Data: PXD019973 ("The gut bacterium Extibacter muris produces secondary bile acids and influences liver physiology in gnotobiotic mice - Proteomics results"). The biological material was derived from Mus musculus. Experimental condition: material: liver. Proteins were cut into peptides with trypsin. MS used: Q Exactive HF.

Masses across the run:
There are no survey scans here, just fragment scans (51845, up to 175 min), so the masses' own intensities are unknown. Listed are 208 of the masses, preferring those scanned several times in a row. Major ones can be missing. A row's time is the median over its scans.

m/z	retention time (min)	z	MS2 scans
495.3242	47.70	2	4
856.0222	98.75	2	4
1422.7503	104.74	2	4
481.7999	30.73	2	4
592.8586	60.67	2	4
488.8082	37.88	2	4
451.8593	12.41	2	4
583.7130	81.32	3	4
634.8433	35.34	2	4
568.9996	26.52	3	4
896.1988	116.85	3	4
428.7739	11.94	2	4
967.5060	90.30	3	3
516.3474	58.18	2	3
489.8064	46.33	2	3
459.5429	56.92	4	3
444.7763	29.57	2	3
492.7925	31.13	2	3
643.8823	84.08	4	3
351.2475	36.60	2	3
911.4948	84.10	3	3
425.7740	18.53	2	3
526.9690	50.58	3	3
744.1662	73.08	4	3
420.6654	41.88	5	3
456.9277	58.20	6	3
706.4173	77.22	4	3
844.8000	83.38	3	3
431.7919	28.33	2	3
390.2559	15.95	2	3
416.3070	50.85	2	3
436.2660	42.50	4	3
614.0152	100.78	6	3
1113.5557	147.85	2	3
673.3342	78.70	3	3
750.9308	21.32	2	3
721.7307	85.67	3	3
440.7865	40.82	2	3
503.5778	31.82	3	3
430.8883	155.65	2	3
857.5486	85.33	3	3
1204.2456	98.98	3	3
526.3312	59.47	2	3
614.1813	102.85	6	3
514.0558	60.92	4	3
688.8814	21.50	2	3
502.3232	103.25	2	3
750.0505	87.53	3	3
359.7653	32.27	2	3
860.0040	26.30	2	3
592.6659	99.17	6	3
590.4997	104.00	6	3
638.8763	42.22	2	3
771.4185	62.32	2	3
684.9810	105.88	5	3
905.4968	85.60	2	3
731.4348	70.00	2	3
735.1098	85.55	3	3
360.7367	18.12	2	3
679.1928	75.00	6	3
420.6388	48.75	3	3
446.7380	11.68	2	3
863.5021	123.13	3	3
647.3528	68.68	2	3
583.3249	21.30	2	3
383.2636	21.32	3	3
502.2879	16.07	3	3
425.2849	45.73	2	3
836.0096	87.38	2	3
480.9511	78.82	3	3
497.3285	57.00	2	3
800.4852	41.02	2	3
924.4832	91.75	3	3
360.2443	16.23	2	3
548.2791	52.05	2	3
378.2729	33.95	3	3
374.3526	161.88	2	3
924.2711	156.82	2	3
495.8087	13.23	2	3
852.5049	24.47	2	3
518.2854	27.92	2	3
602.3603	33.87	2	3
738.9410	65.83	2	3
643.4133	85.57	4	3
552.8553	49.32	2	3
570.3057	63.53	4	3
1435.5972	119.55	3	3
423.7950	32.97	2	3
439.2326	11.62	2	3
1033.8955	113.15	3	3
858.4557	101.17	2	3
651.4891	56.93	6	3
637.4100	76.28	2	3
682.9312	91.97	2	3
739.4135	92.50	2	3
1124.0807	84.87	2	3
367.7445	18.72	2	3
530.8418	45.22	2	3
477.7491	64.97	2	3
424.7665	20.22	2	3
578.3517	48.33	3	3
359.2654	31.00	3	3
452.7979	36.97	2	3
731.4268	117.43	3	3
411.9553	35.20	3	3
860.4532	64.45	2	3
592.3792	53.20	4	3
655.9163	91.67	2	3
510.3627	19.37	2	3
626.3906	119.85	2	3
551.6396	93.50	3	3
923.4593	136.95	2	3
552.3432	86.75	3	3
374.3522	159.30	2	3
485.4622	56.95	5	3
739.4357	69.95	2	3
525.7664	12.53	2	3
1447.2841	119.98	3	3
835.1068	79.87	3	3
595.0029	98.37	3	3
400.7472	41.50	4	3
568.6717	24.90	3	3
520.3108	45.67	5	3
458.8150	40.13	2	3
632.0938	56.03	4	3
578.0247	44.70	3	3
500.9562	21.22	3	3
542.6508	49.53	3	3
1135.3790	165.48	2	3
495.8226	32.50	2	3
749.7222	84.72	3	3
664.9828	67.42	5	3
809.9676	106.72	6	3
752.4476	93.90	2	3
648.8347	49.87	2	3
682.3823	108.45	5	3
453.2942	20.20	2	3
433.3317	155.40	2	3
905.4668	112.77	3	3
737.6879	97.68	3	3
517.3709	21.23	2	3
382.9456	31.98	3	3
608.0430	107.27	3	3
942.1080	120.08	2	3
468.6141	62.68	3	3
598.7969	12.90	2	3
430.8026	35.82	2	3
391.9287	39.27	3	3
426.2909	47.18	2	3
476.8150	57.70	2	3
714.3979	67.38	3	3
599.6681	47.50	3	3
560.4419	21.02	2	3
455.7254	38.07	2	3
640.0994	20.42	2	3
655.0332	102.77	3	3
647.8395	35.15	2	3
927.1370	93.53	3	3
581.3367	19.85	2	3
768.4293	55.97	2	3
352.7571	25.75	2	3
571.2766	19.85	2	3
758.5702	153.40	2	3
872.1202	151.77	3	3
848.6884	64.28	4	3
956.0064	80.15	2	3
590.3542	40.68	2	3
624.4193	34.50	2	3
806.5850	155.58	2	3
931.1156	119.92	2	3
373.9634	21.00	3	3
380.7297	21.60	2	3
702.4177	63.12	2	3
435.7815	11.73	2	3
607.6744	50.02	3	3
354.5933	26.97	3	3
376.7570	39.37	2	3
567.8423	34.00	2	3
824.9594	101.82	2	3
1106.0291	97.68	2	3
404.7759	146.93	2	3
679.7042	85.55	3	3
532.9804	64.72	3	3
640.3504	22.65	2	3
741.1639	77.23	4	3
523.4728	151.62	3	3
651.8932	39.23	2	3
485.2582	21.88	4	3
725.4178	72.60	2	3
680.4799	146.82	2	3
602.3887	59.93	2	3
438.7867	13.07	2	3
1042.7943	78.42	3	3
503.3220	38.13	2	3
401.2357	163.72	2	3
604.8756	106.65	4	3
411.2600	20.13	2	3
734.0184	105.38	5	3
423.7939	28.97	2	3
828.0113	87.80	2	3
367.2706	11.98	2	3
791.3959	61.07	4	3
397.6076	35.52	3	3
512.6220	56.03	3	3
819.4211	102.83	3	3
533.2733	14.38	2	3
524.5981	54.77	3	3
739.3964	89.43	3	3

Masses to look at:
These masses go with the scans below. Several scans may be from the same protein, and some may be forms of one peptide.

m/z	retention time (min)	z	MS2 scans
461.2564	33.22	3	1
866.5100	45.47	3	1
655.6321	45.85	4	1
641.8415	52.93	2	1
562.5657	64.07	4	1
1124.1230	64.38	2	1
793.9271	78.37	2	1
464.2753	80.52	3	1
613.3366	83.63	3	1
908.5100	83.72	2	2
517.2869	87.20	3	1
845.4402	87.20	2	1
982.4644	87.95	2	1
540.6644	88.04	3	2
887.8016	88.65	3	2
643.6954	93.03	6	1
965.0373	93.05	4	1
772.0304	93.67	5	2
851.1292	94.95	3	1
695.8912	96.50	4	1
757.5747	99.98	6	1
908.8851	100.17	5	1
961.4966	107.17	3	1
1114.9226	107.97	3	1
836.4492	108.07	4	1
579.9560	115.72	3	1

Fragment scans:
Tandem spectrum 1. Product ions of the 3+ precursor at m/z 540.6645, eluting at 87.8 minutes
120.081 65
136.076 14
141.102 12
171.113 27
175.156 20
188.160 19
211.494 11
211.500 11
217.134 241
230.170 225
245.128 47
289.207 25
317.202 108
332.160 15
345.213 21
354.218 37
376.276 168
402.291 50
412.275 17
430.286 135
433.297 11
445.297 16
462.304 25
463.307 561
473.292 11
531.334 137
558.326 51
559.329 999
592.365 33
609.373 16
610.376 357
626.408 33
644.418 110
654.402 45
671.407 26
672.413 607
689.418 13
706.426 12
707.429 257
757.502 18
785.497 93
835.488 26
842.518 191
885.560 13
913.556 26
Best candidate: (tmt)-SLEIIGAPFSK(tmt) - 99%
Fragment assignments:
120.081 → Imm-F
171.113 → IG internal
217.134 → PF-CO internal
230.170 → tag ion
245.128 → PF internal
289.207 → a1
317.202 → b1
332.160 → PFS internal
345.213 → y4-H2O²⁺
354.218 → y4²⁺
376.276 → y1
402.291 → a2
412.275 → b2-H2O
430.286 → b2
445.297 → y2-H2O
463.307 → y2
531.334 → y8²⁺
559.329 → b3
592.365 → y3-H2O
610.376 → y3
644.418 → a4
654.402 → b4-H2O
672.413 → b4
689.418 → y4-H2O
707.429 → y4
757.502 → a5
785.497 → b5
835.488 → y6
842.518 → b6
885.560 → a7
913.556 → b7

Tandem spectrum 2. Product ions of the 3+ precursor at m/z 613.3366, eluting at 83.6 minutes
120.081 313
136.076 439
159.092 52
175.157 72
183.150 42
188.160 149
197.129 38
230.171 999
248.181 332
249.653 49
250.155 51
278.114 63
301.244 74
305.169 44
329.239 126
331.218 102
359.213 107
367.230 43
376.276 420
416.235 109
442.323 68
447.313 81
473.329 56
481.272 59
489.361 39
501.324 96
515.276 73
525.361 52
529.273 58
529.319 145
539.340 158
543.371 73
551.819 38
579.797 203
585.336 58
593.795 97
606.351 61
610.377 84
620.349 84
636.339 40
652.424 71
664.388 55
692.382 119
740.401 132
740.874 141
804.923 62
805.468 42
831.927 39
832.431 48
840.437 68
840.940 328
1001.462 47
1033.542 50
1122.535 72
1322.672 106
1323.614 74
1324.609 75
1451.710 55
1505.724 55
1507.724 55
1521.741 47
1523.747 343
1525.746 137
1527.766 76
Best candidate: (tmt)-EGLYITEEIYK(tmt) + a sodium ion in place of a proton (+21.982 Da) (site open) - 90%
Fragment assignments:
136.076 → Imm-Y
230.171 → tag ion
331.218 → a1
359.213 → b1
376.276 → y1
416.235 → b2
501.324 → a3
529.319 → b3
539.340 → y2
652.424 → y3
664.388 → a4
692.382 → b4
740.401 → y10²⁺
805.468 → b5
1033.542 → y6

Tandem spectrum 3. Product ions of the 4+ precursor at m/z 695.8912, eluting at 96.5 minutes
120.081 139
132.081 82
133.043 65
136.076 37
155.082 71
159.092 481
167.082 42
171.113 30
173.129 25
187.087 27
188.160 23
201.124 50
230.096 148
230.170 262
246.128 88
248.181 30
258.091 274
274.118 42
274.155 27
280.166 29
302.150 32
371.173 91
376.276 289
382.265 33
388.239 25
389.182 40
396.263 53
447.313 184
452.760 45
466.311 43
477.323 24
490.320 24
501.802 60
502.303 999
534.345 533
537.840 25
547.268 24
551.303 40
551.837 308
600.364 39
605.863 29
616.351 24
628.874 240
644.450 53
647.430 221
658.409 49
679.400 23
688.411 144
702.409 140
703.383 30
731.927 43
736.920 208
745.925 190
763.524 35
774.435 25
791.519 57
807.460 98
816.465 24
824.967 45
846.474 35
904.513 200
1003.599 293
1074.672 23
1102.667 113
Best candidate: (tmt)-GK(tmt)FPDVPGFSWVTPC(cam)ISAK(tmt) - 99%
Fragment assignments:
120.081 → Imm-F
133.043 → Imm-C(cam)
155.082 → PG internal
159.092 → Imm-W
173.129 → VT-CO internal
201.124 → VT internal
230.096 → PC(cam)-CO internal
230.170 → tag ion
258.091 → PC(cam) internal
274.118 → SW internal
302.150 → PGF internal
371.173 → PC(cam)I internal
376.276 → y1
389.182 → PGFS internal
396.263 → b3²⁺
447.313 → y2
452.760 → y6²⁺
502.303 → b5²⁺
534.345 → y3
551.837 → b6²⁺
600.364 → b7²⁺
628.874 → b8²⁺
644.450 → b2
647.430 → y4
702.409 → b9²⁺
736.920 → b10-H2O²⁺
745.925 → b10²⁺
763.524 → a3
791.519 → b3
807.460 → y5
904.513 → y6
1003.599 → b5
1074.672 → a6
1102.667 → b6

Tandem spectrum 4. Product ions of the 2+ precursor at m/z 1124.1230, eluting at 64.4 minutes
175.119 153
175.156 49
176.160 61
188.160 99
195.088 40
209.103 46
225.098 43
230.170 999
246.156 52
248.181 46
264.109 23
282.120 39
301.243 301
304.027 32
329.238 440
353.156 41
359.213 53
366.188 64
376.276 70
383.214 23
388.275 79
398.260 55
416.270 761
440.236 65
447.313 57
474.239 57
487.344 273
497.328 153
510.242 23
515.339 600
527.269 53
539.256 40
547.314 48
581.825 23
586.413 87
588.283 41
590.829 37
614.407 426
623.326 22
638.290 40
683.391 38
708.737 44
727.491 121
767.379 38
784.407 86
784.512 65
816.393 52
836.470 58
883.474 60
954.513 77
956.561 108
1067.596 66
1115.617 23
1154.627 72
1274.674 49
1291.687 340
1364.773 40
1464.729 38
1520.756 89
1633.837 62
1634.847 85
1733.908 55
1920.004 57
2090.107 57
Best candidate: (tmt)-VSVVLGGDHSLAVGSISGHAR - 99%
Fragment assignments:
175.119 → y1
195.088 → GH internal
209.103 → HA internal
225.098 → HS internal
230.170 → tag ion
246.156 → y2
264.109 → SGH-H2O internal
282.120 → SGH internal
301.243 → a1
329.238 → b1
353.156 → SGHA internal
366.188 → y3-NH3
383.214 → y3
388.275 → a2
398.260 → b2-H2O
416.270 → b2
440.236 → y4
487.344 → a3
497.328 → b3-H2O
510.242 → y5-NH3
515.339 → b3
527.269 → y5
581.825 → b10-H2O²⁺
586.413 → a4
590.829 → b10²⁺
614.407 → b4
623.326 → y6-NH3
727.491 → b5
767.379 → y8-NH3
784.407 → y8
784.512 → b6
883.474 → y9
954.513 → y10
956.561 → b8
1067.596 → y11
1115.617 → precursor-NH3²⁺
1154.627 → y12
1291.687 → y13
1364.773 → b12
1520.756 → y16
1633.837 → y17
1634.847 → y17+i

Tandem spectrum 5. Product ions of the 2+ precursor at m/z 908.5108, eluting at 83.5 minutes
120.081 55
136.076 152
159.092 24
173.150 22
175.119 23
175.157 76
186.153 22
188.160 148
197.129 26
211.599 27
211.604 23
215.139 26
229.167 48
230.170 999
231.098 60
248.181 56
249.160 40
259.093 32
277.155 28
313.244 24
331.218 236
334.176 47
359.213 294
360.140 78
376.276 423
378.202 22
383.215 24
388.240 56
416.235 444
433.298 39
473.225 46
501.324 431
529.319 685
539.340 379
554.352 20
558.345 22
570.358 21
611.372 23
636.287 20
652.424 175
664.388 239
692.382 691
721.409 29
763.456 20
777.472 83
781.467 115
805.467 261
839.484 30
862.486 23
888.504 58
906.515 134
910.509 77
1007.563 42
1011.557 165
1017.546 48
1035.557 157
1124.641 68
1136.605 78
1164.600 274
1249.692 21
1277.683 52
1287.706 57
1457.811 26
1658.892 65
Relative to scan 2, this peptide measures about 21.98 Da lighter. The peaks in common include scan 2's b1, b2, b3, b4, b5, y1, y2 and y3. Moved by the same mass: that scan's y6 to 1011.557.
Best candidate: (tmt)-EGLYITEEIYK(tmt) - 99%
Fragment assignments:
136.076 → Imm-Y
197.129 → IT-H2O internal
215.139 → IT internal
230.170 → tag ion
231.098 → TE internal
249.160 → LY-CO internal
259.093 → EE internal
277.155 → LY internal
331.218 → a1
334.176 → GLY internal
359.213 → b1
360.140 → TEE internal
376.276 → y1
378.202 → YIT internal
388.240 → a2
416.235 → b2
473.225 → ITEE internal
501.324 → a3
529.319 → b3
539.340 → y2
652.424 → y3
664.388 → a4
692.382 → b4
763.456 → y4-H2O
777.472 → a5
781.467 → y4
805.467 → b5
888.504 → b6-H2O
906.515 → b6
910.509 → y5
1007.563 → a7
1011.557 → y6
1017.546 → b7-H2O
1035.557 → b7
1124.641 → y7
1136.605 → a8
1164.600 → b8
1249.692 → a9
1277.683 → b9
1287.706 → y8
1457.811 → y10
Probable second peptide in the scan: (tmt)-GPAVGIDLGTTYSC(cam)VGVFQHGK(tmt) (3+, m/z 907.82): y2 433.298, b4 554.352, y3 570.358, b5 611.372, b7 839.484

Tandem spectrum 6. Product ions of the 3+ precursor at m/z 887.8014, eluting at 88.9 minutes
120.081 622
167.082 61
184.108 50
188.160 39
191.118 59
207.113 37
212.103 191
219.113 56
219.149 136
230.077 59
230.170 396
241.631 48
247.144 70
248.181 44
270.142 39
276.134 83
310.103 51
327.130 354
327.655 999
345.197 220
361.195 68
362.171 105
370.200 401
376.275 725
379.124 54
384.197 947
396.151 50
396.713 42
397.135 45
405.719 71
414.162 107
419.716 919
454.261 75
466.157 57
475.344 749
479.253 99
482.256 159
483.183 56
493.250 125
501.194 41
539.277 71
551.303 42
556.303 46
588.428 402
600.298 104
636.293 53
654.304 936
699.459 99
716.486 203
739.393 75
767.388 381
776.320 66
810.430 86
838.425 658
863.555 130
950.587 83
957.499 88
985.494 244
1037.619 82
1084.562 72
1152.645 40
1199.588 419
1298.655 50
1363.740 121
Best candidate: (tmt)-DHGDLAFVDVPNDSSFQIVK(tmt) - 99%
Fragment assignments:
120.081 → Imm-F
184.108 → PN-CO internal
191.118 → AF-CO internal
212.103 → PN internal
219.113 → AF internal
219.149 → FV-CO internal
230.077 → ND internal
230.170 → tag ion
241.631 → b2²⁺
247.144 → FV internal
270.142 → b3²⁺
276.134 → FQ internal
327.130 → PND internal
327.655 → b4²⁺
345.197 → b1
362.171 → FVD internal
376.275 → y1
384.197 → b5²⁺
414.162 → PNDS internal
419.716 → b6²⁺
454.261 → a2
475.344 → y2
482.256 → b2
493.250 → b7²⁺
501.194 → PNDSS internal
539.277 → b3
588.428 → y3
600.298 → b9²⁺
636.293 → b4-H2O
654.304 → b4
699.459 → y4-NH3
716.486 → y4
739.393 → a5
767.388 → b5
810.430 → a6
838.425 → b6
863.555 → y5
950.587 → y6
957.499 → a7
985.494 → b7
1037.619 → y7
1084.562 → b8
1152.645 → y8
1199.588 → b9
1298.655 → b10
1363.740 → y10

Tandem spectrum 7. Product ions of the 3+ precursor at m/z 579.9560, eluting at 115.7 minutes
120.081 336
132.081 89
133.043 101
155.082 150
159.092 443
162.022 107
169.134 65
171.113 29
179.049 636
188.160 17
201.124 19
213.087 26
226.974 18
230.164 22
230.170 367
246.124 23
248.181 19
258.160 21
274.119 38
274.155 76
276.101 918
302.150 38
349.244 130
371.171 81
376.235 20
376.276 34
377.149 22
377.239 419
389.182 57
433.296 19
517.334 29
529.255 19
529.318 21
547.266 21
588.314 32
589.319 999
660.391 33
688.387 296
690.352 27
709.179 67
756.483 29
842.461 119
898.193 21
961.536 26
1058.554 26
Best candidate: (tmt)-FPDVPGFSWVTPC(cam) - 99%
Fragment assignments:
120.081 → Imm-F
133.043 → Imm-C(cam)
155.082 → PG internal
159.092 → Imm-W
179.049 → y1
201.124 → VT internal
213.087 → PD internal
230.170 → tag ion
246.124 → SW-CO internal
274.119 → SW internal
276.101 → y2
302.150 → PGF internal
349.244 → a1
377.149 → y3
377.239 → b1
389.182 → PGFS internal
589.319 → b3
660.391 → a4
688.387 → b4
842.461 → b6
1058.554 → b8-H2O

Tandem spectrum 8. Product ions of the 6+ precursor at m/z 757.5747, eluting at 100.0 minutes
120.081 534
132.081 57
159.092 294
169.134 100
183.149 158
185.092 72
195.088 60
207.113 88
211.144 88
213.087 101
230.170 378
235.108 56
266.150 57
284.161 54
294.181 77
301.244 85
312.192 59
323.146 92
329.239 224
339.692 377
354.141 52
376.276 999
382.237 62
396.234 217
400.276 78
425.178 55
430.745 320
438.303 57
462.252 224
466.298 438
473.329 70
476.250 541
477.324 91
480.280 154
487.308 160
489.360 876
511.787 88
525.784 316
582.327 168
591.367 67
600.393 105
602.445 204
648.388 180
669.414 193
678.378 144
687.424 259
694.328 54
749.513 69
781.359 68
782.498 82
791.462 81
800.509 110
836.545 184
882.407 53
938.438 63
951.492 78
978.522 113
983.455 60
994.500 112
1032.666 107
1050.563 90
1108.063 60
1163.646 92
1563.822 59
Best candidate: (tmt)-VHPDLC(cam)VIWVDAHTDINTPLTTSSGNLHGQPVSFLLK(tmt) - 90%
Fragment assignments:
120.081 → Imm-F
159.092 → Imm-W
183.149 → PL-CO internal
185.092 → PD-CO internal
195.088 → HG internal
207.113 → SF-CO internal
211.144 → PL internal
213.087 → PD internal
230.170 → tag ion
235.108 → SF internal
266.150 → PVS-H2O internal
284.161 → PVS internal
294.181 → TPL-H2O internal
301.244 → a1
312.192 → TPL internal
323.146 → HGQ internal
329.239 → b1
339.692 → b4²⁺
354.141 → HTD internal
376.276 → y1
396.234 → b5²⁺
425.178 → DAHT internal
438.303 → a2
466.298 → b2
476.250 → b6²⁺
489.360 → y2
525.784 → b7²⁺
582.327 → b8²⁺
602.445 → y3
678.378 → b4
749.513 → y4
791.462 → b5
836.545 → y5
951.492 → b6
994.500 → b15²⁺
1032.666 → y7
1050.563 → b7
1108.063 → b17²⁺
1163.646 → b8
1563.822 → b11

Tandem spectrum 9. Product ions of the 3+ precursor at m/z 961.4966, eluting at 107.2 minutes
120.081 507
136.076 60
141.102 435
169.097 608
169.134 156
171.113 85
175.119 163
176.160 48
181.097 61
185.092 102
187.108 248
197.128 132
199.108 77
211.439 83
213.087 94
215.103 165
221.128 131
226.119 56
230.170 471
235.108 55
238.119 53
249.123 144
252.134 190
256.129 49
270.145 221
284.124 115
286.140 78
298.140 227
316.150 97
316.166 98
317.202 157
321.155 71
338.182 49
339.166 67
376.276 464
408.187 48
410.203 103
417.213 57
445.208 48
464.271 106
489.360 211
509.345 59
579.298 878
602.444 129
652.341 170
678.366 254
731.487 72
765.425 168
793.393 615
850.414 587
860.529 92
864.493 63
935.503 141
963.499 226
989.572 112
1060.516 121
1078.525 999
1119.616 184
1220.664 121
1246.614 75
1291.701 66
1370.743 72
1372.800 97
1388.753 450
Best candidate: (tmt)-SFDVDGLDPAFTPATGTPVLGGLSYR - 99%
Fragment assignments:
120.081 → Imm-F
136.076 → Imm-Y
141.102 → PA-CO internal
169.097 → PA internal
169.134 → PV-CO internal
171.113 → GL internal
175.119 → y1
181.097 → TP-H2O internal
185.092 → DP-CO internal
187.108 → DV-CO internal
197.128 → PV internal
199.108 → TP internal
213.087 → DP internal
215.103 → DV internal
221.128 → FT-CO internal
230.170 → tag ion
238.119 → GTP-H2O internal
249.123 → FT internal
252.134 → TPA-H2O internal
256.129 → GTP internal
270.145 → TPA internal
284.124 → DPA internal
286.140 → DGL internal
316.166 → PAF internal
317.202 → b1
321.155 → y2-NH3
338.182 → y2
408.187 → y3-NH3
417.213 → PAFT internal
464.271 → b2
579.298 → b3
652.341 → y6
678.366 → b4
765.425 → y7
793.393 → b5
850.414 → b6
864.493 → y8
935.503 → a7
963.499 → b7
1060.516 → b8-H2O
1078.525 → b8
1119.616 → y11
1220.664 → y12
1246.614 → b10
1291.701 → y13
1370.743 → y14-H2O
1388.753 → y14

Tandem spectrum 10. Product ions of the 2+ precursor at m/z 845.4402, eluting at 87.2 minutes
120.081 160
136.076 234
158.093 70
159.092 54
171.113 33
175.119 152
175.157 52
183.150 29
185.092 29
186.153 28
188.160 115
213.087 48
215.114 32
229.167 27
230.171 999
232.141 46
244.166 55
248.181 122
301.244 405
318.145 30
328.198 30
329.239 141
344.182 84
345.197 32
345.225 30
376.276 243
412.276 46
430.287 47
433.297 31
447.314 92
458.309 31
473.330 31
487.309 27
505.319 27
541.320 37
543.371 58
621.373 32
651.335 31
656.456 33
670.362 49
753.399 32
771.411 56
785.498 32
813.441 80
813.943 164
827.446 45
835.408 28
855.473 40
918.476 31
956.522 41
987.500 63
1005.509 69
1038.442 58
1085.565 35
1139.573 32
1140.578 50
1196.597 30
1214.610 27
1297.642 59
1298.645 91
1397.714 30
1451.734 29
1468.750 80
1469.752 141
Best candidate: (tmt)-VM(ox)EETFSYLLGR - 99%
Fragment assignments:
120.081 → Imm-F
136.076 → Imm-Y
158.093 → y1-NH3
175.119 → y1
215.114 → y2-NH3
230.171 → tag ion
232.141 → y2
301.244 → a1
328.198 → y3-NH3
329.239 → b1
345.225 → y3
412.276 → b2-CH4SO
458.309 → y4
541.320 → b3-CH4SO
621.373 → y5
670.362 → b4-CH4SO
771.411 → b5-CH4SO
813.441 → precursor-CH4SO²⁺
835.408 → b5
855.473 → y7
918.476 → b6-CH4SO
956.522 → y8
1005.509 → b7-CH4SO
1085.565 → y9
1196.597 → y10-H2O
1214.610 → y10
1297.642 → y11-CH4SO
1298.645 → y11-CH4SO+i

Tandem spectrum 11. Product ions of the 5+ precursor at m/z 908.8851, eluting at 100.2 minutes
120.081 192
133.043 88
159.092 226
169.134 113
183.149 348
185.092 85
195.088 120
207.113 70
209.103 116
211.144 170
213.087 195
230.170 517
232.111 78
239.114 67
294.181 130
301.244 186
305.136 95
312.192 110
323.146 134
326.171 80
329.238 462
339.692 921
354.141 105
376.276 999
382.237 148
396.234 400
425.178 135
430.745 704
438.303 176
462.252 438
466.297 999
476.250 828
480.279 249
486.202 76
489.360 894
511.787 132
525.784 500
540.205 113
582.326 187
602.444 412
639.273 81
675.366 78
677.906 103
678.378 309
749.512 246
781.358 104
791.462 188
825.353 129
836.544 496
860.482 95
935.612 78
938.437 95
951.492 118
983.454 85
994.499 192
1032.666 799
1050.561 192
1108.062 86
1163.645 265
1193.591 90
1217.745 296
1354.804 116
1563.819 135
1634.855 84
The same neutral mass as scan 8, at another charge and at about the same time. Shared peaks include scan 8's b15²⁺, b17²⁺, y1, y2, y3, y4, y5 and y7.
Best candidate: (tmt)-VHPDLC(cam)VIWVDAHTDINTPLTTSSGNLHGQPVSFLLK(tmt) - 99%
Fragment assignments:
120.081 → Imm-F
133.043 → Imm-C(cam)
159.092 → Imm-W
183.149 → PL-CO internal
185.092 → PD-CO internal
195.088 → HG internal
209.103 → AH internal
211.144 → PL internal
213.087 → PD internal
230.170 → tag ion
239.114 → HT internal
294.181 → TPL-H2O internal
301.244 → a1
312.192 → TPL internal
323.146 → HGQ internal
326.171 → PDL internal
329.238 → b1
339.692 → b4²⁺
354.141 → HTD internal
376.276 → y1
396.234 → b5²⁺
425.178 → DAHT internal
438.303 → a2
466.297 → b2
476.250 → b6²⁺
486.202 → PDLC(cam) internal
489.360 → y2
525.784 → b7²⁺
582.326 → b8²⁺
602.444 → y3
675.366 → b9²⁺
677.906 → y10²⁺
678.378 → b4
749.512 → y4
791.462 → b5
836.544 → y5
935.612 → y6
951.492 → b6
994.499 → b15²⁺
1032.666 → y7
1050.561 → b7
1108.062 → b17²⁺
1163.645 → b8
1217.745 → y9
1354.804 → y10
1563.819 → b11
1634.855 → b12

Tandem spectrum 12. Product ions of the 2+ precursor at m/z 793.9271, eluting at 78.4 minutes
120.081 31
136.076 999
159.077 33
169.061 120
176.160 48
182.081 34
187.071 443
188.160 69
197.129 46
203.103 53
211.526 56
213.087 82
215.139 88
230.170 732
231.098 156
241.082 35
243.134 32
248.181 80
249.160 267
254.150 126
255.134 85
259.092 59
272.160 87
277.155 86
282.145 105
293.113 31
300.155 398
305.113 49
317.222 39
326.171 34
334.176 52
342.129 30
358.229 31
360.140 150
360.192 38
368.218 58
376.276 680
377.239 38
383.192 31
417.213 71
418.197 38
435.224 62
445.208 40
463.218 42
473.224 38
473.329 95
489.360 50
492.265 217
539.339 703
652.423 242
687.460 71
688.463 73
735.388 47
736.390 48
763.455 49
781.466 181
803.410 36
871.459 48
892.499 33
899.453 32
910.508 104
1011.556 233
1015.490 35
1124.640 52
Against scan 5, this peptide measures about 229.17 Da lighter. Shared peaks include that scan's y1, y2, y3, y4, y5, y6 and y7. Moved by the same mass: scan 5's b2 to 187.071, b3 to 300.155, b4 to 463.218.
Best candidate: EGLYITEEIYK(tmt) - 99%
Fragment assignments:
136.076 → Imm-Y
159.077 → a2
169.061 → b2-H2O
187.071 → b2
197.129 → IT-H2O internal
203.103 → TE-CO internal
213.087 → TE-H2O internal
215.139 → IT internal
230.170 → tag ion
231.098 → TE internal
241.082 → EE-H2O internal
243.134 → EI internal
249.160 → LY-CO internal
259.092 → EE internal
272.160 → a3
277.155 → LY internal
282.145 → b3-H2O
300.155 → b3
334.176 → GLY internal
342.129 → TEE-H2O internal
360.140 → TEE internal
376.276 → y1
435.224 → a4
445.208 → b4-H2O
463.218 → b4
473.224 → ITEE internal
539.339 → y2
652.423 → y3
763.455 → y4-H2O
781.466 → y4
892.499 → y5-H2O
910.508 → y5
1011.556 → y6
1124.640 → y7

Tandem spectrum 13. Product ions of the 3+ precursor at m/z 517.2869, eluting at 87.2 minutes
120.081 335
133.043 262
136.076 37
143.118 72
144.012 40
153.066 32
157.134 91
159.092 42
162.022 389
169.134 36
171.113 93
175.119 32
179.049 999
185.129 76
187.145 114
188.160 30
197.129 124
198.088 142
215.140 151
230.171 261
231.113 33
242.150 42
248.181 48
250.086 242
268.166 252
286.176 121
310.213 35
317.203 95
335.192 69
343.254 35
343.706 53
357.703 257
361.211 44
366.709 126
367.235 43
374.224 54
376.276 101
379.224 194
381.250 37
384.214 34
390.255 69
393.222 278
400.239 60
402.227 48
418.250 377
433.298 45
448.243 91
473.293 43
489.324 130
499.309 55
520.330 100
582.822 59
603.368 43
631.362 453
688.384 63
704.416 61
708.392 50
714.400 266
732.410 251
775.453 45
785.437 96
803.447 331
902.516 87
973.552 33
Best candidate: (tmt)-STVNTAVALTLAC(cam) - 99%
Fragment assignments:
133.043 → Imm-C(cam)
143.118 → AV-CO internal
157.134 → AL-CO internal
171.113 → AV internal
179.049 → y1
185.129 → AL internal
187.145 → LT-CO internal
197.129 → LT-H2O internal
215.140 → LT internal
230.171 → tag ion
242.150 → AVA internal
250.086 → y2
268.166 → ALT-H2O internal
286.176 → ALT internal
317.203 → b1
390.255 → a2
400.239 → b2-H2O
418.250 → b2
489.324 → a3
499.309 → b3-H2O
603.368 → a4
631.362 → b4
704.416 → a5
714.400 → b5-H2O
732.410 → b5
775.453 → a6
785.437 → b6-H2O
803.447 → b6
902.516 → b7
973.552 → b8

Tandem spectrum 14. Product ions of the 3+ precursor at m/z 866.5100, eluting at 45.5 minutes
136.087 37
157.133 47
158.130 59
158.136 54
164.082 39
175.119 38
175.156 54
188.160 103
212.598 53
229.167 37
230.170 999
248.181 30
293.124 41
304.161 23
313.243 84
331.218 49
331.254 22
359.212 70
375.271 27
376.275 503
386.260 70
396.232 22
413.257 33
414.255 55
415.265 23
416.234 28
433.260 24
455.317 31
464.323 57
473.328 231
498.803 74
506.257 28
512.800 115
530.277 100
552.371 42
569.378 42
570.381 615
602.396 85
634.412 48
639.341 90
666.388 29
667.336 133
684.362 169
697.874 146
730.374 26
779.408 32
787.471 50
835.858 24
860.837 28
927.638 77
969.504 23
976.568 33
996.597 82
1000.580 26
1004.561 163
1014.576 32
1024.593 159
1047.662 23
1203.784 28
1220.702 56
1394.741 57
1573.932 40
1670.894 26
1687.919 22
Best candidate: (tmt)-EGNHK(tmt)PGTDYLK(tmt)PPK(tmt) - 99%
Fragment assignments:
230.170 → tag ion
331.218 → a1
359.212 → b1
376.275 → y1
416.234 → b2
455.317 → y2-H2O
464.323 → y4²⁺
473.328 → y2
512.800 → b5²⁺
530.277 → b3
552.371 → y3-H2O
570.381 → y3
602.396 → y6²⁺
634.412 → YLK(tmt) internal
639.341 → a4
666.388 → GNHK(tmt) internal
667.336 → b4
697.874 → b9²⁺
779.408 → b10²⁺
787.471 → y10²⁺
860.837 → precursor-NH3³⁺
927.638 → y4
996.597 → a5
1014.576 → b12²⁺
1024.593 → b5
1203.784 → y6
1394.741 → b9
1573.932 → y10
1670.894 → b11

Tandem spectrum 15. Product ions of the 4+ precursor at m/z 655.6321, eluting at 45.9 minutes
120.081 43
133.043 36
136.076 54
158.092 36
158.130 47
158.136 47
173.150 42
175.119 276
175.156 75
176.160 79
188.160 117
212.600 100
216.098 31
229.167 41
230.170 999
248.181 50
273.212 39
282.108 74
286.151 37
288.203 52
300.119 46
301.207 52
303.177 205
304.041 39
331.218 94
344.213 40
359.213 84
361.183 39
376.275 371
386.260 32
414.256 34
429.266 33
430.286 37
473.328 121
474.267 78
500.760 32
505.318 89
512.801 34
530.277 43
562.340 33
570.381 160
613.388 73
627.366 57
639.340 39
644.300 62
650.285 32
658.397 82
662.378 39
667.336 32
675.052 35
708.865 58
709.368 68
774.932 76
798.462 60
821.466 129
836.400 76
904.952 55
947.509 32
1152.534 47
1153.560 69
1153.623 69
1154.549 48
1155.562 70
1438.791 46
Relative to scan 14, this peptide measures about 21.99 Da heavier. Recurring here: that scan's b1, b3, b4, b5²⁺, y1, y2 and y3. Moved by the same mass, divided by the ion's charge: that scan's b9²⁺ to 708.865, y10²⁺ to 798.462.
Best candidate: (tmt)-EGNHK(tmt)PGTDYLK(tmt)PPK(tmt) plus a sodium ion in place of a proton (+21.982 Da), site not determined - 90%
Fragment assignments:
136.076 → Imm-Y
230.170 → tag ion
331.218 → a1
359.213 → b1
376.275 → y1
473.328 → y2
512.801 → b5²⁺
530.277 → b3
570.381 → y3
613.388 → K(tmt)PGT internal
639.340 → a4
667.336 → b4
708.865 → b9²⁺
709.368 → b9²⁺+i
798.462 → y10²⁺

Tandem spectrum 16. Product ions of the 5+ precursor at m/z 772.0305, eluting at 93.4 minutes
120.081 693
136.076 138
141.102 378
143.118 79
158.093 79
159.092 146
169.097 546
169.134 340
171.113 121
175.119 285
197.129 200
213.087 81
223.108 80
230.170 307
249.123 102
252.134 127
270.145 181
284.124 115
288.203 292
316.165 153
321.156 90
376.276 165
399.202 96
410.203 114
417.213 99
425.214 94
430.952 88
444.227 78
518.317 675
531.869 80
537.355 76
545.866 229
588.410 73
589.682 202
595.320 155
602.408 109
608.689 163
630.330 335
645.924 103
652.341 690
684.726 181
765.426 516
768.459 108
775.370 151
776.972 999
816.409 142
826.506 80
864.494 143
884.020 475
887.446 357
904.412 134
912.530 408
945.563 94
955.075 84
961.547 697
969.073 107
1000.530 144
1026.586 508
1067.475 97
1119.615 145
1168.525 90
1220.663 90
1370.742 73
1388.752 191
Relative to scan 9, this peptide measures about 973.65 Da heavier. The peaks in common include scan 9's y1, y6, y7, y8, y11, y12 and y14.
Best candidate: (tmt)-K(tmt)RPIHLSFDVDGLDPAFTPATGTPVLGGLSYR - 99%
Fragment assignments:
120.081 → Imm-F
136.076 → Imm-Y
141.102 → PA-CO internal
143.118 → GL-CO internal
158.093 → y1-NH3
169.097 → PA internal
169.134 → PV-CO internal
171.113 → GL internal
175.119 → y1
197.129 → PV internal
213.087 → DP internal
230.170 → tag ion
249.123 → FT internal
252.134 → TPA-H2O internal
270.145 → TPA internal
284.124 → DPA internal
316.165 → PAF internal
321.156 → y2-NH3
417.213 → PAFT internal
425.214 → y3
430.952 → b7³⁺
518.317 → b9³⁺
537.355 → b5-NH3²⁺
545.866 → b5²⁺
589.682 → b11³⁺
595.320 → y5
602.408 → b6²⁺
608.689 → b12³⁺
645.924 → b7²⁺
652.341 → y6
684.726 → b14³⁺
765.426 → y7
768.459 → b9-NH3²⁺
776.972 → b9²⁺
826.506 → b10²⁺
864.494 → y8
884.020 → b11²⁺
912.530 → b12²⁺
961.547 → y9
969.073 → b13²⁺
1026.586 → b14²⁺
1119.615 → y11
1220.663 → y12
1370.742 → y14-H2O
1388.752 → y14

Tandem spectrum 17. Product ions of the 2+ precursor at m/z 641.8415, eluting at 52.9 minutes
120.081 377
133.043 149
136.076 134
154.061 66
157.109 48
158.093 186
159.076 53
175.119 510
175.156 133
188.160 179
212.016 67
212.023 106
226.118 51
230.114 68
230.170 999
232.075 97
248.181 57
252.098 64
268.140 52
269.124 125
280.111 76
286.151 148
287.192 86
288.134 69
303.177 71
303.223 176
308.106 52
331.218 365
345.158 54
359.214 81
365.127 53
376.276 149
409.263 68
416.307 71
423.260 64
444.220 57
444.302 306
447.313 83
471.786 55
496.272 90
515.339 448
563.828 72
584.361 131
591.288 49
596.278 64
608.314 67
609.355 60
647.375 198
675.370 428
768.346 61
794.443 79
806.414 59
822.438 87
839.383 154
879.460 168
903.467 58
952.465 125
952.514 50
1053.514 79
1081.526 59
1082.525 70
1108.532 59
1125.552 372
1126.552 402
Best candidate: (tmt)-TLAC(cam)FGTQR - 99%
Fragment assignments:
120.081 → Imm-F
133.043 → Imm-C(cam)
157.109 → y1-H2O
158.093 → y1-NH3
159.076 → GT internal
175.119 → y1
230.114 → TQ internal
230.170 → tag ion
232.075 → AC(cam) internal
280.111 → C(cam)F-CO internal
286.151 → y2-NH3
303.177 → y2
303.223 → a1
308.106 → C(cam)F internal
331.218 → b1
345.158 → LAC(cam) internal
365.127 → C(cam)FG internal
416.307 → a2
444.220 → y4-NH3
444.302 → b2
515.339 → b3
591.288 → y5-NH3
608.314 → y5
647.375 → a4
675.370 → b4
768.346 → y6
794.443 → a5
822.438 → b5
839.383 → y7
879.460 → b6
952.465 → y8

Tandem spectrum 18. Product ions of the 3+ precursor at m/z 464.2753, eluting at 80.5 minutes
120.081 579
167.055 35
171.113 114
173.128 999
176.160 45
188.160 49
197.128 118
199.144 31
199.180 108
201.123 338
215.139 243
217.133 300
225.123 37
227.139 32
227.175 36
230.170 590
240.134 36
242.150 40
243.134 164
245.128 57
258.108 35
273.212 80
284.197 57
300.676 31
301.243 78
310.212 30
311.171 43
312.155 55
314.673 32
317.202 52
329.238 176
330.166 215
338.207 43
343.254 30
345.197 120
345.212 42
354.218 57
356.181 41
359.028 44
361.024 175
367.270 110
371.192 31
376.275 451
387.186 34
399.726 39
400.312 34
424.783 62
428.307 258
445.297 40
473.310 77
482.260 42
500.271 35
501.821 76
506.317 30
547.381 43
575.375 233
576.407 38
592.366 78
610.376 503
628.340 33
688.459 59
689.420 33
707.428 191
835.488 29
Against scan 1, this peptide measures about 229.17 Da lighter. The peaks in common include scan 1's y1, y3, y4, y4²⁺ and y6. Moved by the same mass: scan 1's b2 to 201.123, b3 to 330.166.
Best candidate: SLEIIGAPFSK(tmt) - 99%
Fragment assignments:
120.081 → Imm-F
171.113 → IG internal
173.128 → a2
199.180 → II-CO internal
201.123 → b2
215.139 → LE-CO internal
217.133 → PF-CO internal
225.123 → LE-H2O internal
227.175 → II internal
230.170 → tag ion
242.150 → IGA internal
243.134 → LE internal
245.128 → PF internal
284.197 → IIG internal
312.155 → b3-H2O
330.166 → b3
345.212 → y4-H2O²⁺
354.218 → y4²⁺
376.275 → y1
445.297 → y2-H2O
592.366 → y3-H2O
610.376 → y3
689.420 → y4-H2O
707.428 → y4
835.488 → y6

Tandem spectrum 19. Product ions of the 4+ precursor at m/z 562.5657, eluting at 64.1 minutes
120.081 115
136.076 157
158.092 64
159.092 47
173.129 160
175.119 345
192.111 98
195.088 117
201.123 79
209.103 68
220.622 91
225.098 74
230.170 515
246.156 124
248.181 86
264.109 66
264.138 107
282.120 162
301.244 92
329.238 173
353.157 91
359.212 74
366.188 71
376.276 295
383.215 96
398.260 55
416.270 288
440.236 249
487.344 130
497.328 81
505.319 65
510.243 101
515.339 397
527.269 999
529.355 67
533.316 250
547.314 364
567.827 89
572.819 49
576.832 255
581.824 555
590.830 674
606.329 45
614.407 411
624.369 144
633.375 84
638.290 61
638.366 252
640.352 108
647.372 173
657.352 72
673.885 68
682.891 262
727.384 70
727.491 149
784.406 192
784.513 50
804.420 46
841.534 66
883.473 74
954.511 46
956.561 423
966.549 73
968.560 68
Same neutral mass as scan 4, in a different charge state and at about the same time. The peaks in common include scan 4's y1, y2, y3, y4, y5, y8, y9 and y10.
Best candidate: (tmt)-VSVVLGGDHSLAVGSISGHAR - 99%
Fragment assignments:
158.092 → y1-NH3
173.129 → SL-CO internal
175.119 → y1
192.111 → y3²⁺
195.088 → GH internal
201.123 → SL internal
209.103 → HA internal
220.622 → y4²⁺
225.098 → HS internal
230.170 → tag ion
246.156 → y2
264.109 → SGH-H2O internal
264.138 → y5²⁺
282.120 → SGH internal
301.244 → a1
329.238 → b1
353.157 → SGHA internal
366.188 → y3-NH3
383.215 → y3
398.260 → b2-H2O
416.270 → b2
440.236 → y4
487.344 → a3
497.328 → b3-H2O
510.243 → y5-NH3
515.339 → b3
527.269 → y5
547.314 → b9²⁺
581.824 → b10-H2O²⁺
590.830 → b10²⁺
614.407 → b4
638.366 → b11-H2O²⁺
640.352 → y6
647.372 → b11²⁺
673.885 → b12-H2O²⁺
682.891 → b12²⁺
727.384 → y7
727.491 → b5
784.406 → y8
784.513 → b6
841.534 → b7
883.473 → y9
954.511 → y10
956.561 → b8

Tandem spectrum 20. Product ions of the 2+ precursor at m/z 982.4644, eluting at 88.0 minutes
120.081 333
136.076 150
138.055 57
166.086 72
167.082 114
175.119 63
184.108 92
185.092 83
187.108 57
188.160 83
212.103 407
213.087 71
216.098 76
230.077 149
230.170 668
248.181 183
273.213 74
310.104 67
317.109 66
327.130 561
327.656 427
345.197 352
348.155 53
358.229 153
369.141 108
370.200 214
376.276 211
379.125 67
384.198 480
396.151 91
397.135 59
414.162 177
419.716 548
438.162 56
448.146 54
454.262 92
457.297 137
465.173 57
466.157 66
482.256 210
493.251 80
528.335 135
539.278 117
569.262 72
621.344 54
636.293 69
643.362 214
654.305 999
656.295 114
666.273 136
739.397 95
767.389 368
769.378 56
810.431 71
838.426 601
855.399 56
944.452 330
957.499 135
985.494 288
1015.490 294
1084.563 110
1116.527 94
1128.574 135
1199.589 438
Against scan 6, the neutral mass is about 697.47 Da lighter. The peaks in common include that scan's b2, b3, b4, b5, b6, b7, b8 and b9. Shifted by that mass: scan 6's y5 to 166.086 (y1 here), y10 to 666.273 (y6 here).
Best candidate: (tmt)-DHGDLAFVDVPNDSSF - 99%
Fragment assignments:
120.081 → Imm-F
166.086 → y1
230.170 → tag ion
317.109 → NDS internal
327.130 → PND internal
345.197 → b1
414.162 → PNDS internal
454.262 → a2
482.256 → b2
539.278 → b3
636.293 → b4-H2O
654.305 → b4
666.273 → y6
739.397 → a5
767.389 → b5
810.431 → a6
838.426 → b6
957.499 → a7
985.494 → b7
1084.563 → b8
1199.589 → b9

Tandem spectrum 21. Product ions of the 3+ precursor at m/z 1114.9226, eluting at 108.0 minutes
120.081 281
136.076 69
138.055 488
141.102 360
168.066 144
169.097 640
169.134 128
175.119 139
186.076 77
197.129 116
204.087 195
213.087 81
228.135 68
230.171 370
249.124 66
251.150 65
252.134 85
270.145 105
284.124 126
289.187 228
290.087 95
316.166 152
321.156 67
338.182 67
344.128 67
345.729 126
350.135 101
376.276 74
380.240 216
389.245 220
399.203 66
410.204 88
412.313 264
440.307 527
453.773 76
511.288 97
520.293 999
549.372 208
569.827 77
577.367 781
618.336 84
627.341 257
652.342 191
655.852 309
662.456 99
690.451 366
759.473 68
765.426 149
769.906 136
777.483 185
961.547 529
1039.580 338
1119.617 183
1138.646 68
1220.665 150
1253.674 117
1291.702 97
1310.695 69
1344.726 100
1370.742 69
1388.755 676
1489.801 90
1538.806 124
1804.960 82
Compared with scan 9, the neutral mass is about 460.28 Da heavier. Recurring here: scan 9's y1, y2, y6, y7, y11, y12, y13 and y14. Shifted by that mass: that scan's b1 to 777.483 (b5 here), b3 to 1039.580 (b7 here), b4 to 1138.646 (b8 here), b5 to 1253.674 (b9 here), b6 to 1310.695 (b10 here).
Best candidate: (tmt)-PIHLSFDVDGLDPAFTPATGTPVLGGLSYR - 99%
Fragment assignments:
120.081 → Imm-F
136.076 → Imm-Y
141.102 → PA-CO internal
169.097 → PA internal
169.134 → PV-CO internal
175.119 → y1
197.129 → PV internal
213.087 → DP internal
228.135 → LGG internal
230.171 → tag ion
249.124 → FT internal
251.150 → IH internal
252.134 → TPA-H2O internal
270.145 → TPA internal
284.124 → DPA internal
289.187 → b3²⁺
316.166 → PAF internal
321.156 → y2-NH3
338.182 → y2
345.729 → b4²⁺
350.135 → SFD internal
380.240 → b5-H2O²⁺
389.245 → b5²⁺
412.313 → a2
440.307 → b2
453.773 → b6-H2O²⁺
511.288 → b7-H2O²⁺
520.293 → b7²⁺
549.372 → a3
569.827 → b8²⁺
577.367 → b3
618.336 → b9-H2O²⁺
627.341 → b9²⁺
652.342 → y6
655.852 → b10²⁺
662.456 → a4
690.451 → b4
759.473 → b5-H2O
765.426 → y7
769.906 → b12²⁺
777.483 → b5
961.547 → y9
1039.580 → b7
1119.617 → y11
1138.646 → b8
1220.665 → y12
1253.674 → b9
1291.702 → y13
1310.695 → b10
1370.742 → y14-H2O
1388.755 → y14
1489.801 → y15
1538.806 → b12
1804.960 → y18

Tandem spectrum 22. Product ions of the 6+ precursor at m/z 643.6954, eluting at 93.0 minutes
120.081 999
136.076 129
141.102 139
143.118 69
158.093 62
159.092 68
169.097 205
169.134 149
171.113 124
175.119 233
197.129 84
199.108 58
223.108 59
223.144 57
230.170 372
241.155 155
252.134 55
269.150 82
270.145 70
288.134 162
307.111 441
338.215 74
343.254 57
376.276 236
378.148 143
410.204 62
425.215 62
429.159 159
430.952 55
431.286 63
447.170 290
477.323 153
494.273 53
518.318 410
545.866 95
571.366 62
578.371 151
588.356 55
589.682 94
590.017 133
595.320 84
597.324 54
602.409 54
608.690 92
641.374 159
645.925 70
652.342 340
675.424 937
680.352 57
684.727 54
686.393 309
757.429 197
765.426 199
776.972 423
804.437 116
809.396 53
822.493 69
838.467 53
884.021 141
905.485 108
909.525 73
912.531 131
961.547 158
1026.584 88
Best candidate: (tmt)-K(tmt)RPIHLSFDVDGLDPAFTPATGTPVLGGLSYR selected as M+1 - 90%
Fragment assignments:
120.081 → Imm-F
136.076 → Imm-Y
158.093 → y1-NH3
175.119 → y1
230.170 → tag ion
252.134 → TPA-H2O internal
270.145 → TPA internal
425.215 → y3
430.952 → b7³⁺
431.286 → b7³⁺+i
518.318 → b9³⁺
545.866 → b5²⁺
589.682 → b11³⁺
590.017 → b11³⁺+i
595.320 → y5
602.409 → b6²⁺
608.690 → b12³⁺
645.925 → b7²⁺
652.342 → y6
684.727 → b14³⁺
765.426 → y7
776.972 → b9²⁺
884.021 → b11²⁺
912.531 → b12²⁺
961.547 → y9
1026.584 → b14²⁺

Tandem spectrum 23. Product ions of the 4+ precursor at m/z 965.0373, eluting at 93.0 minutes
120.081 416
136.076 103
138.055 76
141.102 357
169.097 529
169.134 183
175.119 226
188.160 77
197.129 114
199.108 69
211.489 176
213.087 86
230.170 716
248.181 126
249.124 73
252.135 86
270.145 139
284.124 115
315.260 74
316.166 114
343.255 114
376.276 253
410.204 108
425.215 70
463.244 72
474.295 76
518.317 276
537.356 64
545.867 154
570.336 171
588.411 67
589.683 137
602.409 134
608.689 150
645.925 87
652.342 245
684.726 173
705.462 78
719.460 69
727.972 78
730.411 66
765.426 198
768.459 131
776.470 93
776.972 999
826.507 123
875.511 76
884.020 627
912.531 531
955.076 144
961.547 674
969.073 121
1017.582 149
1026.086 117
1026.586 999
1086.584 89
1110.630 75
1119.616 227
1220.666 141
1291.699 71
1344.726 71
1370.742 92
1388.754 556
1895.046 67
Best candidate: (tmt)-K(tmt)RPIHLSFDVDGLDPAFTPATGTPVLGGLSYR selected as M+1 - 99%
Fragment assignments:
120.081 → Imm-F
136.076 → Imm-Y
141.102 → PA-CO internal
169.097 → PA internal
169.134 → PV-CO internal
175.119 → y1
197.129 → PV internal
199.108 → TP internal
213.087 → DP internal
230.170 → tag ion
249.124 → FT internal
252.135 → TPA-H2O internal
270.145 → TPA internal
284.124 → DPA internal
316.166 → PAF internal
425.215 → y3
518.317 → b9³⁺
537.356 → b5-NH3²⁺
545.867 → b5²⁺
589.683 → b11³⁺
602.409 → b6²⁺
608.689 → b12³⁺
645.925 → b7²⁺
652.342 → y6
684.726 → b14³⁺
719.460 → b8²⁺
765.426 → y7
768.459 → b9-NH3²⁺
776.972 → b9²⁺
826.507 → b10²⁺
875.511 → b11-NH3²⁺
884.020 → b11²⁺
912.531 → b12²⁺
961.547 → y9
969.073 → b13²⁺
1017.582 → b14-H2O²⁺
1026.586 → b14²⁺
1110.630 → b16²⁺
1119.616 → y11
1220.666 → y12
1291.699 → y13
1370.742 → y14-H2O
1388.754 → y14

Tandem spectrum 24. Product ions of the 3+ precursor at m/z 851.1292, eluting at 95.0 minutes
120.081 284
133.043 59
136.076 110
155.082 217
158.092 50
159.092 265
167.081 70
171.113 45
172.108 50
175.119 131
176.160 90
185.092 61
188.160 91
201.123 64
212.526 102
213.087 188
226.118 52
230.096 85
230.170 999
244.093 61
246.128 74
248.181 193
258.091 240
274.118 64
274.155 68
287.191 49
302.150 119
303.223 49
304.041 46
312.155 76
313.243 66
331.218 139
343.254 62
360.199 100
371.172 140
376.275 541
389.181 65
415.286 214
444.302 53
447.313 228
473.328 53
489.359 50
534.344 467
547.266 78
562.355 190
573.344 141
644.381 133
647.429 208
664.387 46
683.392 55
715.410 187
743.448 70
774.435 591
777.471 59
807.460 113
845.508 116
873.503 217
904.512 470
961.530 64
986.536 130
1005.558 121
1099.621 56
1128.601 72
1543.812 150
Compared with scan 3, this peptide measures about 229.17 Da lighter. Shared peaks include scan 3's y1, y2, y3, y4, y5 and y6. Moved by the same mass: that scan's b2 to 415.286, b3 to 562.355, b5 to 774.435, b6 to 873.503.
Best candidate: GK(tmt)FPDVPGFSWVTPC(cam)ISAK(tmt) - 99%
Fragment assignments:
120.081 → Imm-F
133.043 → Imm-C(cam)
155.082 → PG internal
159.092 → Imm-W
185.092 → PD-CO internal
201.123 → VT internal
213.087 → PD internal
230.096 → PC(cam)-CO internal
230.170 → tag ion
258.091 → PC(cam) internal
274.118 → SW internal
302.150 → PGF internal
312.155 → PDV internal
371.172 → PC(cam)I internal
376.275 → y1
389.181 → PGFS internal
415.286 → b2
447.313 → y2
534.344 → y3
562.355 → b3
647.429 → y4
774.435 → b5
807.460 → y5
845.508 → a6
873.503 → b6
904.512 → y6
1005.558 → y7

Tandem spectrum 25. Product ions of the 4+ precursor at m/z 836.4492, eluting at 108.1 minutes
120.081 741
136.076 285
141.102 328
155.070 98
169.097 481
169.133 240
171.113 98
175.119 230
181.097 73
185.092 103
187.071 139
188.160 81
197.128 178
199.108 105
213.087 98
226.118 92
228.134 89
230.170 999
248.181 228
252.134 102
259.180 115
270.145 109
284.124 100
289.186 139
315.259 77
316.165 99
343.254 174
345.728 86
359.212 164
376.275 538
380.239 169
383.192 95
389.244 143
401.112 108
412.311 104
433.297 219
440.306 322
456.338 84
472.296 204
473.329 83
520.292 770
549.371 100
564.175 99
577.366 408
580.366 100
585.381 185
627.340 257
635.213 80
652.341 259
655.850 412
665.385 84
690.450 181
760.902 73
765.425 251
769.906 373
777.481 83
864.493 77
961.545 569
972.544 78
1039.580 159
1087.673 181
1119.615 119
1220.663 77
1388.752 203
Same neutral mass as scan 21, in a different charge state and at about the same time. Shared peaks include scan 21's b12²⁺, y1, y6, y7, y9, y11, y12 and y14.
Best candidate: (tmt)-PIHLSFDVDGLDPAFTPATGTPVLGGLSYR - 99%
Fragment assignments:
120.081 → Imm-F
136.076 → Imm-Y
141.102 → PA-CO internal
169.097 → PA internal
169.133 → PV-CO internal
171.113 → GL internal
175.119 → y1
181.097 → TP-H2O internal
185.092 → DP-CO internal
197.128 → PV internal
199.108 → TP internal
213.087 → DP internal
228.134 → LGG internal
230.170 → tag ion
252.134 → TPA-H2O internal
270.145 → TPA internal
284.124 → DPA internal
289.186 → b3²⁺
316.165 → PAF internal
345.728 → b4²⁺
380.239 → b5-H2O²⁺
383.192 → GLDP internal
389.244 → b5²⁺
412.311 → a2
440.306 → b2
520.292 → b7²⁺
549.371 → a3
577.366 → b3
627.340 → b9²⁺
652.341 → y6
655.850 → b10²⁺
690.450 → b4
760.902 → b12-H2O²⁺
765.425 → y7
769.906 → b12²⁺
777.481 → b5
864.493 → y8
961.545 → y9
1039.580 → b7
1119.615 → y11
1220.663 → y12
1388.752 → y14

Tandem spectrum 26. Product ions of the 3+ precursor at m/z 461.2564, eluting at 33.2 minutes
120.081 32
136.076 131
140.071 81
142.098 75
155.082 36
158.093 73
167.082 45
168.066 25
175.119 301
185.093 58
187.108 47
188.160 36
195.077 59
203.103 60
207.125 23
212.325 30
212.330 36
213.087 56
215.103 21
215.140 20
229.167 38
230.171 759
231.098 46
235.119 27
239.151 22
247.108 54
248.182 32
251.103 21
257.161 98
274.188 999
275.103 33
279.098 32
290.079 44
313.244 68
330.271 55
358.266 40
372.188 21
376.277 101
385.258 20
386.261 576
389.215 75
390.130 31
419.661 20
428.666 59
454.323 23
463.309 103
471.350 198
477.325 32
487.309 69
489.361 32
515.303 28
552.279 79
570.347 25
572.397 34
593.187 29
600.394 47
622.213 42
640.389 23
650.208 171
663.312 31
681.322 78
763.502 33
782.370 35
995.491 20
Best candidate: LK(tmt)ETEYDVR - 99%
Fragment assignments:
136.076 → Imm-Y
158.093 → y1-NH3
175.119 → y1
230.171 → tag ion
257.161 → y2-NH3
274.188 → y2
372.188 → y3-NH3
389.215 → y3
454.323 → b2-NH3
471.350 → b2
552.279 → y4
572.397 → a3
600.394 → b3
663.312 → y5-H2O
681.322 → y5
782.370 → y6

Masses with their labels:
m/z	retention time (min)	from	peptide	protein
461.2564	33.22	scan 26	LK(tmt)ETEYDVR	Arg1
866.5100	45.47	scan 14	(tmt)-EGNHK(tmt)PGTDYLK(tmt)PPK(tmt)	Arg1
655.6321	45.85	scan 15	(tmt)-EGNHK(tmt)PGTDYLK(tmt)PPK(tmt), carrying a sodium ion in place of a proton (+21.982 Da) at an undetermined site	Arg1
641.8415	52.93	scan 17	(tmt)-TLAC(cam)FGTQR	Arg1
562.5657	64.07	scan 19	(tmt)-VSVVLGGDHSLAVGSISGHAR	Arg1
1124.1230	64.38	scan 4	(tmt)-VSVVLGGDHSLAVGSISGHAR	Arg1
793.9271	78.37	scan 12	EGLYITEEIYK(tmt)	Arg1
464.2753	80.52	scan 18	SLEIIGAPFSK(tmt)	Arg1
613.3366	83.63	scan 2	(tmt)-EGLYITEEIYK(tmt) + a sodium ion in place of a proton (+21.982 Da) (site open)	Arg1
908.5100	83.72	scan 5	(tmt)-EGLYITEEIYK(tmt)	Arg1
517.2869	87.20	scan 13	(tmt)-STVNTAVALTLAC(cam)	Arg1
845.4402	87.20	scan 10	(tmt)-VM(ox)EETFSYLLGR	Arg1
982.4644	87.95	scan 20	(tmt)-DHGDLAFVDVPNDSSF	Arg1
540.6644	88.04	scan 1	(tmt)-SLEIIGAPFSK(tmt)	Arg1
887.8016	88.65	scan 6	(tmt)-DHGDLAFVDVPNDSSFQIVK(tmt)	Arg1
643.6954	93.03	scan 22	(tmt)-K(tmt)RPIHLSFDVDGLDPAFTPATGTPVLGGLSYR selected as M+1	Arg1
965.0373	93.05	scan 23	(tmt)-K(tmt)RPIHLSFDVDGLDPAFTPATGTPVLGGLSYR selected as M+1	Arg1
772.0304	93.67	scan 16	(tmt)-K(tmt)RPIHLSFDVDGLDPAFTPATGTPVLGGLSYR	Arg1
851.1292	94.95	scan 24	GK(tmt)FPDVPGFSWVTPC(cam)ISAK(tmt)	Arg1
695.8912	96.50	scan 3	(tmt)-GK(tmt)FPDVPGFSWVTPC(cam)ISAK(tmt)	Arg1
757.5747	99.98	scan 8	(tmt)-VHPDLC(cam)VIWVDAHTDINTPLTTSSGNLHGQPVSFLLK(tmt)	Arg1
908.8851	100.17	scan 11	(tmt)-VHPDLC(cam)VIWVDAHTDINTPLTTSSGNLHGQPVSFLLK(tmt)	Arg1
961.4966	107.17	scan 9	(tmt)-SFDVDGLDPAFTPATGTPVLGGLSYR	Arg1
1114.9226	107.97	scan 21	(tmt)-PIHLSFDVDGLDPAFTPATGTPVLGGLSYR	Arg1
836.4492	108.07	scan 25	(tmt)-PIHLSFDVDGLDPAFTPATGTPVLGGLSYR	Arg1
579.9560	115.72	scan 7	(tmt)-FPDVPGFSWVTPC(cam)	Arg1

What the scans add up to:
- Scans 1, 2, 3, 4, 5, 6, 7, 8, 9, 10, 11, 12, 13, 14, 15, 16, 17, 18, 19, 20, 21, 22, 23, 24, 25 and 26: 16 peptides of Arginase-1 (Arg1, Q61176). These scans cover residues 7-17, 40-68, 93-150, 154-172, 211-222, 224-266 and 291-323 of its 323 residues.